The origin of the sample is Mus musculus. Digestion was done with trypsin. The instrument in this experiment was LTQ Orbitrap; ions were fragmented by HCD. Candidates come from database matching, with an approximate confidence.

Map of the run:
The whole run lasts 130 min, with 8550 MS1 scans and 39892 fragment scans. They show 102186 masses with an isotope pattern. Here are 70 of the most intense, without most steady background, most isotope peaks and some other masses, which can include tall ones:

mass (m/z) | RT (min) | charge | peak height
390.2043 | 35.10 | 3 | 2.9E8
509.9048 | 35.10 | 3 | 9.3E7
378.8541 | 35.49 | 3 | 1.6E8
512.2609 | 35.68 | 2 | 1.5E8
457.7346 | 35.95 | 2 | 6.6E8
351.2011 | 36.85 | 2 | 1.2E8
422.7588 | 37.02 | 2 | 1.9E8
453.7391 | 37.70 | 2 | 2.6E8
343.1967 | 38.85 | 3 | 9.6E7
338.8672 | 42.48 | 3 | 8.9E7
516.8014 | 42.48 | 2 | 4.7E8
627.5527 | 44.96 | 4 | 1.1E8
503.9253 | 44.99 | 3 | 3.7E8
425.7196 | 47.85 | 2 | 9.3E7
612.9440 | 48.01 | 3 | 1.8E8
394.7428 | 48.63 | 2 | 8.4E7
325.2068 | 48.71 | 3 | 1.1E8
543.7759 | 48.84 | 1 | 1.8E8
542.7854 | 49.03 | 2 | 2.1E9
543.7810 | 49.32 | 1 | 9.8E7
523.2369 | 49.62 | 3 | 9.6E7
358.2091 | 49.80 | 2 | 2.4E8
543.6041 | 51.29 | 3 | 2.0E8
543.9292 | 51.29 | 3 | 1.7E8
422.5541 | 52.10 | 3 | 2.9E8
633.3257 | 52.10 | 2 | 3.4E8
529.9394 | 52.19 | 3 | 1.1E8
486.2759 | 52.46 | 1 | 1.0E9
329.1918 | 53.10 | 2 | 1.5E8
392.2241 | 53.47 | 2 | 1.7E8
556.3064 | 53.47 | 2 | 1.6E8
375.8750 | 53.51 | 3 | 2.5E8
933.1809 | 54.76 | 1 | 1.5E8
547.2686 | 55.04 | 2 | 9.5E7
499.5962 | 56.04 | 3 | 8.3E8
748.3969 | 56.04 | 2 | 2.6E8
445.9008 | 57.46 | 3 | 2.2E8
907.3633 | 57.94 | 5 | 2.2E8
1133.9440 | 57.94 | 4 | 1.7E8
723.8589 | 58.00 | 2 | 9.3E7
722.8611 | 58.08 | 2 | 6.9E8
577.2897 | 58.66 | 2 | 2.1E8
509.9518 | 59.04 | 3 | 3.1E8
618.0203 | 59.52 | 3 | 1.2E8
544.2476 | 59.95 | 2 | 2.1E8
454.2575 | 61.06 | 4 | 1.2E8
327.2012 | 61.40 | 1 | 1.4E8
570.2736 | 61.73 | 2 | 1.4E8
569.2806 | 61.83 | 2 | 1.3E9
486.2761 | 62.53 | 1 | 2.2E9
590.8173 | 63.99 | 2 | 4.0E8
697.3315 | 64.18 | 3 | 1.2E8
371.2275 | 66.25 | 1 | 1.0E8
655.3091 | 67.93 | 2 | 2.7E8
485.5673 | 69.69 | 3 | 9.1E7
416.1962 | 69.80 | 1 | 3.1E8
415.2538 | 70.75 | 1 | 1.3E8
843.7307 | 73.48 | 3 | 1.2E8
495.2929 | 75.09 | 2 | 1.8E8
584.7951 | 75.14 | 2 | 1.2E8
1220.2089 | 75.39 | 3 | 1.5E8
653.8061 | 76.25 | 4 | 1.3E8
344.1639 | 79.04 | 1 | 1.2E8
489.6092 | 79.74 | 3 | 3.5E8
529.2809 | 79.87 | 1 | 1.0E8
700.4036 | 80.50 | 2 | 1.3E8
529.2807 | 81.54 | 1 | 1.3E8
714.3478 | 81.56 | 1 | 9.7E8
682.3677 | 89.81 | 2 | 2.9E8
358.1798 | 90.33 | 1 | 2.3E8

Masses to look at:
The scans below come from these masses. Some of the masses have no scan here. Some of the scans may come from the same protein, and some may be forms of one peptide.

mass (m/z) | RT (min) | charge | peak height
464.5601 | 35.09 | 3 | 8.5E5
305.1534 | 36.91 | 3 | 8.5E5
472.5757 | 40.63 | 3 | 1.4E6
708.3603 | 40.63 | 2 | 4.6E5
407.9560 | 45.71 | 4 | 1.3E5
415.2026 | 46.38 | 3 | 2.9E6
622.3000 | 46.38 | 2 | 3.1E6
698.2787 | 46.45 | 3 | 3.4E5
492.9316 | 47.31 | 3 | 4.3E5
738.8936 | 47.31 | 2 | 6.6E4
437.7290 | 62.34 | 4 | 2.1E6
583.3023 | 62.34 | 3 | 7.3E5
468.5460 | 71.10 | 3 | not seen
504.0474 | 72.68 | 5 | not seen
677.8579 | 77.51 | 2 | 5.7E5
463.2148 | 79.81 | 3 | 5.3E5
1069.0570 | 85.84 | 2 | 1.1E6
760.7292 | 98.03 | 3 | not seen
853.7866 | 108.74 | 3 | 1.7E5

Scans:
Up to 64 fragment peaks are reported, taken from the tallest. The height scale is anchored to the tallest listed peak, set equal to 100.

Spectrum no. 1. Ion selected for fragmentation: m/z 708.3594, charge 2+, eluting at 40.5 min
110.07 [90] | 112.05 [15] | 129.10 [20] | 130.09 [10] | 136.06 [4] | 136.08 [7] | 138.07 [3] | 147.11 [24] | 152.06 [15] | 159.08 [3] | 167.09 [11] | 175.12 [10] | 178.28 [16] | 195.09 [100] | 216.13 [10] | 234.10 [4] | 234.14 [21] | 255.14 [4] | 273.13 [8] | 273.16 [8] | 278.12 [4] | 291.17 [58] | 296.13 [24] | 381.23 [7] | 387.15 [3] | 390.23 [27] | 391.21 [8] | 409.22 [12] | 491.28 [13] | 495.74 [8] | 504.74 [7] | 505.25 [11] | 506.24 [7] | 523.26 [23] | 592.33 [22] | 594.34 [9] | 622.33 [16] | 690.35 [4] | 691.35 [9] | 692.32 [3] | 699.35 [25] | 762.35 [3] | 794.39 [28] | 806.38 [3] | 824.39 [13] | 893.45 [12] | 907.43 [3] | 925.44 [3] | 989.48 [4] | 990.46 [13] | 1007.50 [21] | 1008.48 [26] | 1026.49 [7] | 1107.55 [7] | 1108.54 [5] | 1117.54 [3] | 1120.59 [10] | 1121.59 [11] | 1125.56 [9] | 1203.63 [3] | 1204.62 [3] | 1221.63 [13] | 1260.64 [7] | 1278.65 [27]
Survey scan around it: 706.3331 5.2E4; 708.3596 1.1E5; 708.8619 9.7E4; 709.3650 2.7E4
Call: HGTLNVSDTTVGSK (prob. 0.99)
Peaks accounted for: [(110.07, "imm. H"), (129.10, "y1-18"), (130.09, "y1-17"), (147.11, "y1"), (159.08, "GT internal"), (167.09, "a2"), (195.09, "b2"), (216.13, "y2-18"), (234.14, "y2"), (273.16, "y3-18"), (278.12, "b3-18"), (291.17, "y3"), (296.13, "b3"), (381.23, "a4"), (390.23, "y4"), (391.21, "b4-18"), (409.22, "b4"), (491.28, "y5"), (495.74, "y10-17^2"), (504.74, "b10-18^2"), (505.25, "b5-18"), (506.24, "b5-17"), (523.26, "b5"), (592.33, "y6"), (594.34, "a6"), (622.33, "b6"), (691.35, "b7-18"), (699.35, "prec-18^2"), (794.39, "y8"), (806.38, "b8-18"), (824.39, "b8"), (893.45, "y9"), (907.43, "b9-18"), (925.44, "b9"), (1007.50, "y10"), (1008.48, "b10-18"), (1026.49, "b10"), (1107.55, "b11-18"), (1120.59, "y11"), (1121.59, "y11 M+1"), (1125.56, "b11"), (1203.63, "y12-18"), (1204.62, "y12-18 M+1"), (1221.63, "y12"), (1260.64, "y13-18"), (1278.65, "y13")]

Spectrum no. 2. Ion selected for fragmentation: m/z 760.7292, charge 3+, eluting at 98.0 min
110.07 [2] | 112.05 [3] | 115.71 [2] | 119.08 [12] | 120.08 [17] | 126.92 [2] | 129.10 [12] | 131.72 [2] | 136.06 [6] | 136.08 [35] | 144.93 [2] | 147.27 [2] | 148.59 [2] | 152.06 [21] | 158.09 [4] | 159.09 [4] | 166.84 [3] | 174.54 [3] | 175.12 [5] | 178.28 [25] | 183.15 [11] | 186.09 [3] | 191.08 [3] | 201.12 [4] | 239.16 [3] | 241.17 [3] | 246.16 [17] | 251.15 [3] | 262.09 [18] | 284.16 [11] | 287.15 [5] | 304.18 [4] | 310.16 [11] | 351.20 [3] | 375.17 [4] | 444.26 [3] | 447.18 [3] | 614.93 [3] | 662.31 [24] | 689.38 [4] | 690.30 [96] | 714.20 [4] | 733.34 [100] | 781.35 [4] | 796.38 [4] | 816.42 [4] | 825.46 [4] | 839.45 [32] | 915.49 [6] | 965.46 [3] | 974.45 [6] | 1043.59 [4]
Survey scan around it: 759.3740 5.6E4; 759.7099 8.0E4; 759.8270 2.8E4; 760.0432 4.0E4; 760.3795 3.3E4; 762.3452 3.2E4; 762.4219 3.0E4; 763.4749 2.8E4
Call: TC[Carbamidomethyl]LIDPGFGLYKVNELVDAR (prob. 0.90)
Peaks accounted for: [(120.08, "imm. F"), (136.08, "imm. Y"), (158.09, "y1-17"), (175.12, "y1"), (246.16, "y2"), (262.09, "b2"), (375.17, "b3"), (816.42, "y7"), (839.45, "y15^2"), (915.49, "y8"), (1043.59, "y9")]

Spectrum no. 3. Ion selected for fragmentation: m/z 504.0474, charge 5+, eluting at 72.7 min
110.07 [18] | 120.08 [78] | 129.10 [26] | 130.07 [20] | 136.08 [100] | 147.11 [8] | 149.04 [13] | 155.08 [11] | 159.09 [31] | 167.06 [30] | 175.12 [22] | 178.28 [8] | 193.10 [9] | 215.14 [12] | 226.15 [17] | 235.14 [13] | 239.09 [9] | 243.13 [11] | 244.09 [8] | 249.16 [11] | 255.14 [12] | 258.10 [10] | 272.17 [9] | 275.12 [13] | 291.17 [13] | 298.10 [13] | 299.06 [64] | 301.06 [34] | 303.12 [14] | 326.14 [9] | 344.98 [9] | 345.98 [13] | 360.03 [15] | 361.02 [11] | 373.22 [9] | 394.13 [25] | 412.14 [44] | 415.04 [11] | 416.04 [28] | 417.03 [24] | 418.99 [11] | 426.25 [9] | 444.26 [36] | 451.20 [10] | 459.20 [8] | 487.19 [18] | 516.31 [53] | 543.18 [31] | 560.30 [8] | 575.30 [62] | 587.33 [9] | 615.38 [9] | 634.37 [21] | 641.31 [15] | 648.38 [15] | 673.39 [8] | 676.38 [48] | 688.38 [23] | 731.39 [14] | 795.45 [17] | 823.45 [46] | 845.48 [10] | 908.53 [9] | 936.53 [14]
Call: HC[Carbamidomethyl]NMVLENVKEMWTEVPKSGK (prob. 0.90)
Peaks accounted for: [(110.07, "imm. H"), (129.10, "y1-18"), (147.11, "y1"), (159.09, "imm. W"), (291.17, "y3"), (298.10, "b2"), (394.13, "b3-18"), (412.14, "b3"), (516.31, "y5"), (543.18, "b4"), (615.38, "y6")]
Likely also present: RVVYSAFLMATPR, 3+, precursor 504.28. Ions: y1 175.12, y2 272.17, y3 373.22, y4 444.26, y5 575.30, b6 676.38, y6 688.38, b7 823.45, b8 936.53

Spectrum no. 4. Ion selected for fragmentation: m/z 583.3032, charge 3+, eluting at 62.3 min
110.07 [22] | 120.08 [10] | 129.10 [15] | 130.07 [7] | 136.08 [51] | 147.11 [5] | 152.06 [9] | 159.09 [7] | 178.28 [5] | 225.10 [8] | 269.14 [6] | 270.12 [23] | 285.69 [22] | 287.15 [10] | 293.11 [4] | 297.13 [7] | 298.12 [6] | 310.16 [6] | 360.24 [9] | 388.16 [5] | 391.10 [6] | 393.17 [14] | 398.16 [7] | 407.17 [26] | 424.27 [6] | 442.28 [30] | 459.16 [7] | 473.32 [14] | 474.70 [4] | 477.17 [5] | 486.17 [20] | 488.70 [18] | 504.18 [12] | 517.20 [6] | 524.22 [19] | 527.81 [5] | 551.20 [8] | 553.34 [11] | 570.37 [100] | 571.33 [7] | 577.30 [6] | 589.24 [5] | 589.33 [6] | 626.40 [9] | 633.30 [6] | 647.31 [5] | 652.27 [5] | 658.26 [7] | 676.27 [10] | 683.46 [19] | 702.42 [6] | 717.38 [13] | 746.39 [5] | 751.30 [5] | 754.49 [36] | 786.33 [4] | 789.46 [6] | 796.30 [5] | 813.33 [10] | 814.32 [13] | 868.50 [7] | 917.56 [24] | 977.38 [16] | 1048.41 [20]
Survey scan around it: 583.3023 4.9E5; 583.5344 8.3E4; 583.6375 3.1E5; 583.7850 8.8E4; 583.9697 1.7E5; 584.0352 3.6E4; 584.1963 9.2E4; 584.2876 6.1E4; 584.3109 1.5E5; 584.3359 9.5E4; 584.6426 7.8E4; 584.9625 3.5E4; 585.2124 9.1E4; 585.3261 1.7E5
Call: QWYESHYALPLGRK (prob. 0.99)
Peaks accounted for: [(110.07, "imm. H"), (129.10, "y1-18"), (136.08, "imm. Y"), (147.11, "y1"), (159.09, "imm. W"), (225.10, "SH internal"), (285.69, "y5^2"), (287.15, "a2"), (293.11, "YE internal"), (297.13, "b2-18"), (298.12, "b2-17"), (360.24, "y3"), (388.16, "SHY internal"), (407.17, "b6-18^2"), (424.27, "PLGR internal"), (473.32, "y4"), (488.70, "b7-18^2"), (517.20, "YESH internal"), (524.22, "b8-18^2"), (527.81, "y9^2"), (553.34, "y5-17"), (570.37, "y5"), (571.33, "y10^2"), (577.30, "prec-18^3"), (589.24, "b4-18"), (676.27, "b5-18"), (683.46, "y6"), (717.38, "y12^2"), (754.49, "y7"), (813.33, "b6-18"), (814.32, "b6-17"), (917.56, "y8"), (977.38, "b7-17"), (1048.41, "b8-17")]

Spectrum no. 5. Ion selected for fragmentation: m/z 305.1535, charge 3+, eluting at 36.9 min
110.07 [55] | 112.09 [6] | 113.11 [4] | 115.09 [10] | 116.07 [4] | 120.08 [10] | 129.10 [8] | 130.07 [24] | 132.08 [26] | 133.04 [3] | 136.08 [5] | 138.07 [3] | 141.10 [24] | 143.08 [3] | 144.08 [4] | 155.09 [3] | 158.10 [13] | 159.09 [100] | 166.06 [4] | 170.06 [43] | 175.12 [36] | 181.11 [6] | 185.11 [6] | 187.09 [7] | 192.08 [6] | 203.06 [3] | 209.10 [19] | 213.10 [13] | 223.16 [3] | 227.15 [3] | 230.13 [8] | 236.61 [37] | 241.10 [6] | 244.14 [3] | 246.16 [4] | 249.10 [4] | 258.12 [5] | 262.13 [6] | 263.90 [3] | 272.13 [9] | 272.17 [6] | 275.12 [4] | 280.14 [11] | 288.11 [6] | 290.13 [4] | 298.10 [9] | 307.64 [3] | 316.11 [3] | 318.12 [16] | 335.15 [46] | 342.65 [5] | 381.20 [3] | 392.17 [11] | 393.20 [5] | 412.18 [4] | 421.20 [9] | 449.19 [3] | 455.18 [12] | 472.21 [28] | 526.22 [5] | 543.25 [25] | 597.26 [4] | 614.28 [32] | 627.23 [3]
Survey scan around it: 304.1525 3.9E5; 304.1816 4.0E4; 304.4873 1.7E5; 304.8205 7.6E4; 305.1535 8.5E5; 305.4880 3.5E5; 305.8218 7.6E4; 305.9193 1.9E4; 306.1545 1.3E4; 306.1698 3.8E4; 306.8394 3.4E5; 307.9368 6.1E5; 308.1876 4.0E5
Call: LWAAHC[Carbamidomethyl]R (prob. 0.99)
Peaks accounted for: [(110.07, "imm. H"), (112.09, "imm. R-17"), (115.09, "AA-28 internal"), (133.04, "imm. C(cam)"), (143.08, "AA internal"), (159.09, "imm. W"), (175.12, "y1"), (181.11, "AH-28 internal"), (209.10, "AH internal"), (230.13, "WA-28 internal"), (236.61, "y3^2"), (258.12, "WA internal"), (272.13, "y4^2"), (272.17, "a2"), (280.14, "AAH internal"), (298.10, "HC[Carbamidomethyl] internal"), (307.64, "y5^2"), (318.12, "y2-17"), (335.15, "y2"), (392.17, "y6-17^2"), (455.18, "y3-17"), (472.21, "y3"), (526.22, "y4-17"), (543.25, "y4"), (597.26, "y5-17"), (614.28, "y5")]

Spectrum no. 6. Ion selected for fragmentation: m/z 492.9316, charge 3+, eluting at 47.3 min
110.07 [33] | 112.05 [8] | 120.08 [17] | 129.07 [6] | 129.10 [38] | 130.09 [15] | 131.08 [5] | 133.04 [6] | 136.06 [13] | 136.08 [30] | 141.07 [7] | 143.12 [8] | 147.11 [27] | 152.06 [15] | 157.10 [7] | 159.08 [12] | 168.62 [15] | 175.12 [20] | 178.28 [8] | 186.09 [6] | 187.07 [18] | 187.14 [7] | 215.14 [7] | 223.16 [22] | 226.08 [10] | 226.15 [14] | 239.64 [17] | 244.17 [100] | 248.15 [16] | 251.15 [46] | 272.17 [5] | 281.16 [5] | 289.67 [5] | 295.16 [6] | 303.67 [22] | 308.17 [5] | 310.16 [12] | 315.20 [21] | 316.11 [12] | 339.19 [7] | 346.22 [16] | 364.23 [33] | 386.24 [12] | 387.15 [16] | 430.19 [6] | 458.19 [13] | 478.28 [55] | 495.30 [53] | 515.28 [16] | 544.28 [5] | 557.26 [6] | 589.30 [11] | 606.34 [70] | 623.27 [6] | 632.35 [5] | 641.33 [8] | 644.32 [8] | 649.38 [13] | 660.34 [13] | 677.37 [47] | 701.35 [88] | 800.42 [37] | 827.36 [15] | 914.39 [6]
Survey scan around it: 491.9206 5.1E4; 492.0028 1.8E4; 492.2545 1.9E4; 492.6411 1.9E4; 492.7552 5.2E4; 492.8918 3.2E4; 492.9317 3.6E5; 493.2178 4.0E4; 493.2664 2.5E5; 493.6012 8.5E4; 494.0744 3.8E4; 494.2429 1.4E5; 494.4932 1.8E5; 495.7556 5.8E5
Call: HLLNQAVGEEAAPK (prob. 0.99)
Peaks accounted for: [(110.07, "imm. H"), (129.10, "y1-18"), (130.09, "y1-17"), (147.11, "y1"), (157.10, "VG internal"), (159.08, "GE-28 internal"), (187.07, "GE internal"), (223.16, "a2"), (226.15, "y2-18"), (239.64, "b4^2"), (244.17, "y2"), (251.15, "b2"), (295.16, "b5-17^2"), (303.67, "b5^2"), (315.20, "y3"), (316.11, "GEE internal"), (339.19, "b6^2"), (346.22, "b3-18"), (364.23, "b3"), (386.24, "y4"), (387.15, "GEEA internal"), (478.28, "b4"), (515.28, "y5"), (589.30, "b5-17"), (606.34, "b5"), (644.32, "y6"), (649.38, "a6"), (660.34, "b6-17"), (677.37, "b6"), (701.35, "y7"), (800.42, "y8")]

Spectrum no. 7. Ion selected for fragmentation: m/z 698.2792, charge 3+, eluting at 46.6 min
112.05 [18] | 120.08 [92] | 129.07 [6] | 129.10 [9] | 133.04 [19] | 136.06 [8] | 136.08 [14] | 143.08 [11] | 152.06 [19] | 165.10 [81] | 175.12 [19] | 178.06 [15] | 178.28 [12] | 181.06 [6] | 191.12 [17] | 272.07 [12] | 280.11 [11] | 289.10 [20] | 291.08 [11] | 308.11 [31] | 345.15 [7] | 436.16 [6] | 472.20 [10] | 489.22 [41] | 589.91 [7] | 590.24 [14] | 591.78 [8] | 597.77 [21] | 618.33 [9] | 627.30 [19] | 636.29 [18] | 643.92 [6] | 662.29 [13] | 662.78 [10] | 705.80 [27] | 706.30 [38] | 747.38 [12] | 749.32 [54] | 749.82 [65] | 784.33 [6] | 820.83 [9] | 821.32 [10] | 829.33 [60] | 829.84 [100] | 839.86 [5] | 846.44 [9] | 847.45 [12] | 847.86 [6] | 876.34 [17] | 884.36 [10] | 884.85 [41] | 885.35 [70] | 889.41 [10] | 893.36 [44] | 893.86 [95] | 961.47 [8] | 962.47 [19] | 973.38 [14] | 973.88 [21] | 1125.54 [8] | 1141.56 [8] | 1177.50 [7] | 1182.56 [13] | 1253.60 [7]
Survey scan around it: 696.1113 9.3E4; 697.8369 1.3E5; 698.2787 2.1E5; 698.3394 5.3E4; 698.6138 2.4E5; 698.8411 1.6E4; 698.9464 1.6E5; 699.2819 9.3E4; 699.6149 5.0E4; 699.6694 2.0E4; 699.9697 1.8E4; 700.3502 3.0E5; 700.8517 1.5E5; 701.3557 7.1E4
Call: FC[Carbamidomethyl]QC[Carbamidomethyl]SSEC[Carbamidomethyl]QNRFPGC[Carbamidomethyl]R (prob. 0.99)
Peaks accounted for: [(120.08, "imm. F"), (133.04, "imm. C(cam)"), (175.12, "y1"), (280.11, "a2"), (308.11, "b2"), (436.16, "b3"), (472.20, "y4-17"), (489.22, "y4"), (597.77, "y9^2"), (636.29, "y5"), (662.29, "y10^2"), (705.80, "y11^2"), (706.30, "y11^2 M+1"), (749.32, "y12^2"), (749.82, "y12^2 M+1"), (820.83, "y13-17^2"), (821.32, "y13-17^2 M+1"), (829.33, "y13^2"), (829.84, "y13^2 M+1"), (884.36, "y14-18^2"), (884.85, "y14-17^2"), (885.35, "y14-17^2 M+1"), (889.41, "y7-17"), (893.36, "y14^2"), (973.38, "y15^2"), (973.88, "y15^2 M+1"), (1177.50, "y9-17")]

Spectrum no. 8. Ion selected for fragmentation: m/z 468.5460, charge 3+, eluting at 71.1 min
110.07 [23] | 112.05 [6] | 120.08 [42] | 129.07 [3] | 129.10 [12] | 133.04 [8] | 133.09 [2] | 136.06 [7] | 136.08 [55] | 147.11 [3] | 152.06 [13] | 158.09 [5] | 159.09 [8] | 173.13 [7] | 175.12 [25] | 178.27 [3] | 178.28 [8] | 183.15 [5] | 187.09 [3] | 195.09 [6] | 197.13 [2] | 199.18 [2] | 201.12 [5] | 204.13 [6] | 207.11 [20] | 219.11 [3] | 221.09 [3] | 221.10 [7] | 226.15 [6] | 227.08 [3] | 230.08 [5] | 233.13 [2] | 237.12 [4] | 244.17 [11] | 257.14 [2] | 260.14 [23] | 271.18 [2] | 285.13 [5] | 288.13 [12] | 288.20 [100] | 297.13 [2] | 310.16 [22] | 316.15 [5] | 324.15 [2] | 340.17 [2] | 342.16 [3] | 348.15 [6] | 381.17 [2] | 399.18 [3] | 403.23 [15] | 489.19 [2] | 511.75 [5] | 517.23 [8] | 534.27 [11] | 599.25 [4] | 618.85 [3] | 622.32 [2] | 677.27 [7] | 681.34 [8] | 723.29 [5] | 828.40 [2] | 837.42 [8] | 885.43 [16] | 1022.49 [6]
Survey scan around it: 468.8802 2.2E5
Call: AYM[Oxidation]HGFFMDIR (prob. 0.99)
Peaks accounted for: [(110.07, "imm. H"), (120.08, "imm. F"), (136.08, "imm. Y"), (158.09, "y1-17"), (175.12, "y1"), (195.09, "HG internal"), (207.11, "a2"), (271.18, "y2-17"), (288.20, "y2"), (342.16, "HGF internal"), (403.23, "y3"), (489.19, "M[Oxidation]HGF internal"), (511.75, "y8^2"), (534.27, "y4"), (681.34, "y5"), (723.29, "b6"), (828.40, "y6"), (885.43, "y7"), (1022.49, "y8")]

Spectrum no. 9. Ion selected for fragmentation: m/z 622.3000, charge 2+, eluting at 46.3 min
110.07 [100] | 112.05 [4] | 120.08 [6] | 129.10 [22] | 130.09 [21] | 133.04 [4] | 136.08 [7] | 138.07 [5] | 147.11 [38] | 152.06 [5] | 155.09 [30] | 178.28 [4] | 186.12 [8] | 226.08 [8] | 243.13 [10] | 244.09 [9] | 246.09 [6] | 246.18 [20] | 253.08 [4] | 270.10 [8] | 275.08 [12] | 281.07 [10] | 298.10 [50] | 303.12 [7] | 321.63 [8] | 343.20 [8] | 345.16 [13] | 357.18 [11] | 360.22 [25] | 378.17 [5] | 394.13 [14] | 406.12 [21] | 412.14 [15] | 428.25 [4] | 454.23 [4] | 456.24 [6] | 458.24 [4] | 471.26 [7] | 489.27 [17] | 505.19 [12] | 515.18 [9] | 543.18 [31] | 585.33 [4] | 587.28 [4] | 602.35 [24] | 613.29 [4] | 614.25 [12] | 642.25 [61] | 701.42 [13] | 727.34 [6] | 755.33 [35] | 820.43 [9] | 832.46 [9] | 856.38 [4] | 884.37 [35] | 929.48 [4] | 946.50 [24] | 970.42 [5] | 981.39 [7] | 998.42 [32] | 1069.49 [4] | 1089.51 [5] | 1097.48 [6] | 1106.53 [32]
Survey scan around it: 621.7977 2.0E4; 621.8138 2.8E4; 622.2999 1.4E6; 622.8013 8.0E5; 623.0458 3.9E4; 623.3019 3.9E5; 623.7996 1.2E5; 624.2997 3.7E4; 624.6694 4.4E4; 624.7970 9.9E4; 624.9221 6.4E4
Compared with scan 3, the neutral mass is about 1272.62 Da lighter. The peaks in common include scan 3's b2, b3, b4 and y1.
Call: HC[Carbamidomethyl]NMVLENVK (prob. 0.99)
Peaks accounted for: [(110.07, "imm. H"), (129.10, "y1-18"), (130.09, "y1-17"), (133.04, "imm. C(cam)"), (147.11, "y1"), (226.08, "EN-18 internal"), (243.13, "LE internal"), (244.09, "EN internal"), (246.09, "NM internal"), (246.18, "y2"), (270.10, "a2"), (275.08, "C[Carbamidomethyl]N internal"), (298.10, "b2"), (321.63, "b5^2"), (343.20, "y3-17"), (345.16, "NMV internal"), (357.18, "LEN internal"), (360.22, "y3"), (378.17, "b6^2"), (394.13, "b3-18"), (406.12, "C[Carbamidomethyl]NM internal"), (412.14, "b3"), (456.24, "VLEN internal"), (458.24, "NMVL internal"), (471.26, "y4-18"), (489.27, "y4"), (505.19, "C[Carbamidomethyl]NMV internal"), (515.18, "a4"), (543.18, "b4"), (585.33, "y5-17"), (602.35, "y5"), (613.29, "prec-18^2"), (614.25, "a5"), (642.25, "b5"), (701.42, "y6"), (727.34, "a6"), (755.33, "b6"), (832.46, "y7"), (856.38, "a7"), (884.37, "b7"), (929.48, "y8-17"), (946.50, "y8"), (970.42, "a8"), (981.39, "b8-17"), (998.42, "b8"), (1069.49, "a9"), (1089.51, "y9-17"), (1097.48, "b9"), (1106.53, "y9")]

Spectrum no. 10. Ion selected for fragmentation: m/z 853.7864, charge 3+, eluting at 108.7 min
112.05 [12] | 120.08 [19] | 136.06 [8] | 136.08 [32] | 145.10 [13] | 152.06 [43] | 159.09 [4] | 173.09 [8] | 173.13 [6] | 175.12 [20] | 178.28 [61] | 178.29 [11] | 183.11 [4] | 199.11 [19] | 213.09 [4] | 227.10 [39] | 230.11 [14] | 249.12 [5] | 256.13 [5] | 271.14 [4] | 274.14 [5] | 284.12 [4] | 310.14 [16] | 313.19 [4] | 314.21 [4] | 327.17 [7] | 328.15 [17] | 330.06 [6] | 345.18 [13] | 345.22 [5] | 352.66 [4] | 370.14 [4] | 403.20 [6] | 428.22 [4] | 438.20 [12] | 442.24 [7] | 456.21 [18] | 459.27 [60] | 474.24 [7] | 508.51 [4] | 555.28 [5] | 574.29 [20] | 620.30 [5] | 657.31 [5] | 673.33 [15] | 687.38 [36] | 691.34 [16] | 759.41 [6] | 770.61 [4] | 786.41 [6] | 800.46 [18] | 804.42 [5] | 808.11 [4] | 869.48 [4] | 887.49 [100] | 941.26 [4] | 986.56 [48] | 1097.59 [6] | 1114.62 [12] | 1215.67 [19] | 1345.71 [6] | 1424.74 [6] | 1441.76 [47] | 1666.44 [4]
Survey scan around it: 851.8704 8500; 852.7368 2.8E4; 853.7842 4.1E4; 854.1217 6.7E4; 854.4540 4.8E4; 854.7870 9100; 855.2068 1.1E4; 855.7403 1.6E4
Call: no peptide assigned

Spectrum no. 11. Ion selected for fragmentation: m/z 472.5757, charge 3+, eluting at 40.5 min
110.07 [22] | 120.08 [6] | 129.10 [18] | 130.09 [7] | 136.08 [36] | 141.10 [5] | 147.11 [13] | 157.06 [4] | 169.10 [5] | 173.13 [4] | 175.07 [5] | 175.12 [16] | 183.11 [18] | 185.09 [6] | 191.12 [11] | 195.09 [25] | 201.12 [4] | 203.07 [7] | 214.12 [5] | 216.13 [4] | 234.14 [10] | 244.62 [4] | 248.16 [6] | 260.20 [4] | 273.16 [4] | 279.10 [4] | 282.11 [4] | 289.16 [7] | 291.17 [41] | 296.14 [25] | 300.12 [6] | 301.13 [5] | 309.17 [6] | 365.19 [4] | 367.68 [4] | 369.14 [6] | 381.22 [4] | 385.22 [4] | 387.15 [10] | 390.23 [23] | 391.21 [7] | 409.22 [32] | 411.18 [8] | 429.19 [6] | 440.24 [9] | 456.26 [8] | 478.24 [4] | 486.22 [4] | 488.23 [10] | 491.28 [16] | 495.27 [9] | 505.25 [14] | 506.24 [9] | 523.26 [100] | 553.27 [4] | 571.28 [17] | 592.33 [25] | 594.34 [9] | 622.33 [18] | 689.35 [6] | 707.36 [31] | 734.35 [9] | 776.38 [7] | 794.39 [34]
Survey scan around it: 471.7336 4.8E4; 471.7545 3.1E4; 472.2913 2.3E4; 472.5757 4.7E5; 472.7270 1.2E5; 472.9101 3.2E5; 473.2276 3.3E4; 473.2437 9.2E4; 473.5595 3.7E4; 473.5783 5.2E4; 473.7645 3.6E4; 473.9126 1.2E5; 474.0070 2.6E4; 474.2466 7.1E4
Same neutral mass as scan 1, at another charge and at about the same time. Recurring here: scan 1's b6, y1, y2, y3, y4, y5, y6 and y8.
Call: HGTLNVSDTTVGSK (prob. 0.99)
Peaks accounted for: [(110.07, "imm. H"), (129.10, "y1-18"), (130.09, "y1-17"), (147.11, "y1"), (173.13, "TV-28 internal"), (175.07, "SD-28 internal"), (183.11, "TV-18 internal"), (195.09, "b2"), (201.12, "TV internal"), (203.07, "SD internal"), (214.12, "NV internal"), (216.13, "y2-18"), (234.14, "y2"), (273.16, "y3-18"), (291.17, "y3"), (296.14, "b3"), (381.22, "a4"), (390.23, "y4"), (391.21, "b4-18"), (409.22, "b4"), (491.28, "y5"), (495.27, "a5"), (505.25, "b5-18"), (506.24, "b5-17"), (523.26, "b5"), (592.33, "y6"), (594.34, "a6"), (622.33, "b6"), (689.35, "y7-18"), (707.36, "y7"), (776.38, "y8-18"), (794.39, "y8")]

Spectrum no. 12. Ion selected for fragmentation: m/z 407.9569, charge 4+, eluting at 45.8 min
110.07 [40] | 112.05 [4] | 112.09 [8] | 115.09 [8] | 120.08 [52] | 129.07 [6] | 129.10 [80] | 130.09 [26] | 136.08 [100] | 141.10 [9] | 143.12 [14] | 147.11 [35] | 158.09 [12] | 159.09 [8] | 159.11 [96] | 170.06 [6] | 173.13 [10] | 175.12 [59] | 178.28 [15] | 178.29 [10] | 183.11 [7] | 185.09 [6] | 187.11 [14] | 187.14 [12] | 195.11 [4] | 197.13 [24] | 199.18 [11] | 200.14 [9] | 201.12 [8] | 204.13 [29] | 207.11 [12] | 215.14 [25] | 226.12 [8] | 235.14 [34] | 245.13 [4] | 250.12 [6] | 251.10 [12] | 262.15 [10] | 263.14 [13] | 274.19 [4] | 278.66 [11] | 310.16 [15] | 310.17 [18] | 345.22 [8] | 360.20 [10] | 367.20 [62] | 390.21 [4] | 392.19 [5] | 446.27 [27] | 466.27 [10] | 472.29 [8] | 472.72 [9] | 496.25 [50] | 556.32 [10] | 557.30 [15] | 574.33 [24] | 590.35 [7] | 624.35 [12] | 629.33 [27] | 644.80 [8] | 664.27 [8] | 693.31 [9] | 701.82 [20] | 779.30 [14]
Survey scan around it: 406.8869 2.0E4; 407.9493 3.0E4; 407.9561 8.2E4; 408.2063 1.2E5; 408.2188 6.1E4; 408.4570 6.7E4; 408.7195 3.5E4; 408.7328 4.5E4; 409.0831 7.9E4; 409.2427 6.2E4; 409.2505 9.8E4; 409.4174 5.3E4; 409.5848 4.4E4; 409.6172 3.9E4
Call: IINYRDDDKSFSR (prob. 0.99)
Peaks accounted for: [(112.09, "imm. R-17"), (120.08, "imm. F"), (136.08, "imm. Y"), (158.09, "y1-17"), (175.12, "y1"), (199.18, "a2"), (245.13, "y2-17"), (262.15, "y2"), (392.19, "y3-17"), (496.25, "y4"), (624.35, "y5"), (644.80, "y10^2"), (693.31, "y11-17^2"), (701.82, "y11^2")]

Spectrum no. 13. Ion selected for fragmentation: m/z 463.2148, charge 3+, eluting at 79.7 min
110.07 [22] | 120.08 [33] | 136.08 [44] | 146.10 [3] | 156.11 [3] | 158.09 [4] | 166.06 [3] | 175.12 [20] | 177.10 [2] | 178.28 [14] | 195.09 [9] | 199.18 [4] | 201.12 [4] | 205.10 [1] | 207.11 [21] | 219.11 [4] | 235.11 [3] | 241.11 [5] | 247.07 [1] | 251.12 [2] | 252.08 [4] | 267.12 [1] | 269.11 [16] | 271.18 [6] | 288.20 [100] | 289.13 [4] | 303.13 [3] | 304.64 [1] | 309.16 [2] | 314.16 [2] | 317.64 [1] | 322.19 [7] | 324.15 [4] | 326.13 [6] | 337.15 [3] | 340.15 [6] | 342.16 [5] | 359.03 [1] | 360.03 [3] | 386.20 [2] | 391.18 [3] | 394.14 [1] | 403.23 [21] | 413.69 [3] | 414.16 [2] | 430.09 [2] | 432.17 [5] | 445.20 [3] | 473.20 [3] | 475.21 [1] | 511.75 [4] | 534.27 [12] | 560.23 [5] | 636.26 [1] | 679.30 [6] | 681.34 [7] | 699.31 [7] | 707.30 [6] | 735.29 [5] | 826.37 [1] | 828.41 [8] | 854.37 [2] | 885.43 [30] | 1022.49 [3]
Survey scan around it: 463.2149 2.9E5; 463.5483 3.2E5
Against scan 8, the neutral mass is about 15.99 Da lighter. Shared peaks include scan 8's y2, y3, y4, y5, y6, y7, y8 and y8^2. Moved by the same mass: scan 8's b6 to 707.30.
Call: AYMHGFFMDIR (prob. 0.99)
Peaks accounted for: [(110.07, "imm. H"), (120.08, "imm. F"), (136.08, "imm. Y"), (158.09, "y1-17"), (175.12, "y1"), (177.10, "GF-28 internal"), (195.09, "HG internal"), (205.10, "GF internal"), (207.11, "a2"), (235.11, "b2"), (241.11, "MH-28 internal"), (247.07, "MD internal"), (269.11, "MH internal"), (271.18, "y2-17"), (288.20, "y2"), (326.13, "MHG internal"), (342.16, "HGF internal"), (386.20, "y3-17"), (394.14, "FMD internal"), (403.23, "y3"), (432.17, "YMH internal"), (473.20, "MHGF internal"), (511.75, "y8^2"), (534.27, "y4"), (560.23, "b5"), (679.30, "a6"), (681.34, "y5"), (707.30, "b6"), (826.37, "a7"), (828.41, "y6"), (854.37, "b7"), (885.43, "y7"), (1022.49, "y8")]

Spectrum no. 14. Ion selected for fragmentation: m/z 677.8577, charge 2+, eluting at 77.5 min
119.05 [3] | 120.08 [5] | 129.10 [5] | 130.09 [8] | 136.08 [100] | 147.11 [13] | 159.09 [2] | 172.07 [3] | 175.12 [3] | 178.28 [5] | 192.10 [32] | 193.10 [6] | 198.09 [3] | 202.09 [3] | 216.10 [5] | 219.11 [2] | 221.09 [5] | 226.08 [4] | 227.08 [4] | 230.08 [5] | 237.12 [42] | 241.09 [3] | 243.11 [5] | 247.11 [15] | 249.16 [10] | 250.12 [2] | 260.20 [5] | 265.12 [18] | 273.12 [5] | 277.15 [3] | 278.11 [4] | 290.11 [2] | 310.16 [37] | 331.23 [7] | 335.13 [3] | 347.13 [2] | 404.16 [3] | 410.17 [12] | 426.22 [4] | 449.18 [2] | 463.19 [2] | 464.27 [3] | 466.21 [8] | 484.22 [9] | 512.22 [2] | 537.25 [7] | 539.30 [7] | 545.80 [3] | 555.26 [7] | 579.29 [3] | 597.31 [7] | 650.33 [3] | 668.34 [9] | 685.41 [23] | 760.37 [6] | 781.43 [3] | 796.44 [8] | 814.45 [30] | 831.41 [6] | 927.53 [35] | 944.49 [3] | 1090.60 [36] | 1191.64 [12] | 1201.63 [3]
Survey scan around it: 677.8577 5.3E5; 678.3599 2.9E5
Call: YTYLEK[Biotin]AIK (prob. 0.90)
Peaks accounted for: [(129.10, "y1-18"), (130.09, "y1-17"), (136.08, "imm. Y"), (147.11, "y1"), (237.12, "a2"), (247.11, "b2-18"), (249.16, "YL-28 internal"), (260.20, "y2"), (265.12, "b2"), (277.15, "YL internal"), (331.23, "y3"), (410.17, "b3-18"), (426.22, "K[Biotin]A internal"), (464.27, "y6^2"), (466.21, "EK[Biotin]-18 internal"), (484.22, "EK[Biotin] internal"), (537.25, "EK[Biotin]A-18 internal"), (539.30, "K[Biotin]AI internal"), (545.80, "y7^2"), (555.26, "EK[Biotin]A internal"), (579.29, "LEK[Biotin]-18 internal"), (597.31, "LEK[Biotin] internal"), (668.34, "LEK[Biotin]A internal"), (685.41, "y4"), (760.37, "YLEK[Biotin] internal"), (796.44, "y5-18"), (814.45, "y5"), (927.53, "y6"), (1090.60, "y7"), (1191.64, "y8")]

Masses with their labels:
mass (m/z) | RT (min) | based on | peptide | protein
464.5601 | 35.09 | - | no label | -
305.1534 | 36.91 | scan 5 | LWAAHC[Carbamidomethyl]R | Ezh2 (or a close relative)
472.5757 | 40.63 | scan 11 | HGTLNVSDTTVGSK | Nol10
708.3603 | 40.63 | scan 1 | HGTLNVSDTTVGSK | Nol10
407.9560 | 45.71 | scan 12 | IINYRDDDKSFSR | Usp7
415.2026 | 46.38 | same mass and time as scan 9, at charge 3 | HC[Carbamidomethyl]NMVLENVK | Snrpd2
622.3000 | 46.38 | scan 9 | HC[Carbamidomethyl]NMVLENVK | Snrpd2
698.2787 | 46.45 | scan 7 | FC[Carbamidomethyl]QC[Carbamidomethyl]SSEC[Carbamidomethyl]QNRFPGC[Carbamidomethyl]R | Ezh2
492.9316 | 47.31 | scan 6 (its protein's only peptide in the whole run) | HLLNQAVGEEAAPK | Nsrp1 (rests on one peptide)
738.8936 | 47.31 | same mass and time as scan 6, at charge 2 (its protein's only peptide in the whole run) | HLLNQAVGEEAAPK | Nsrp1 (rests on one peptide)
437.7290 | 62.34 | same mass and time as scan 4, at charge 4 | QWYESHYALPLGRK | Rps8
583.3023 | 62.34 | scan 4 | QWYESHYALPLGRK | Rps8
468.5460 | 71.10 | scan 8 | AYM[Oxidation]HGFFMDIR | Nol10
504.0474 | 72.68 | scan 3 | HC[Carbamidomethyl]NMVLENVKEMWTEVPKSGK | Snrpd2
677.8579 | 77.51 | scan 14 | YTYLEK[Biotin]AIK | Usp7
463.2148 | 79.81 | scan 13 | AYMHGFFMDIR | Nol10
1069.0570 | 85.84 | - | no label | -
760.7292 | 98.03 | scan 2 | TC[Carbamidomethyl]LIDPGFGLYKVNELVDAR | Uhrf2
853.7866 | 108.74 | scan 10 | no label | -

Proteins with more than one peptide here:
- Scans 1, 8, 11 and 13: 2 peptides of Nucleolar protein 10 (Nol10, Q5RJG1). These scans cover residues 397-407 and 627-640 of its 687 residues.
- Scans 3 and 9: 2 peptides of Small nuclear ribonucleoprotein Sm D2 (Snrpd2, P62317). These scans cover residues 62-82 of its 118 residues.
- Scans 5 and 7: 2 peptides of Histone-lysine N-methyltransferase EZH2 (Ezh2, Q61188). These scans cover residues 498-504 and 546-561 of its 746 residues. 1 of the peptides could also come from a close relative.
- Scans 12 and 14: 2 peptides of Ubiquitin carboxyl-terminal hydrolase 7 (Usp7, Q6A4J8). These scans cover residues 141-153 and 1092-1100 of its 1103 residues.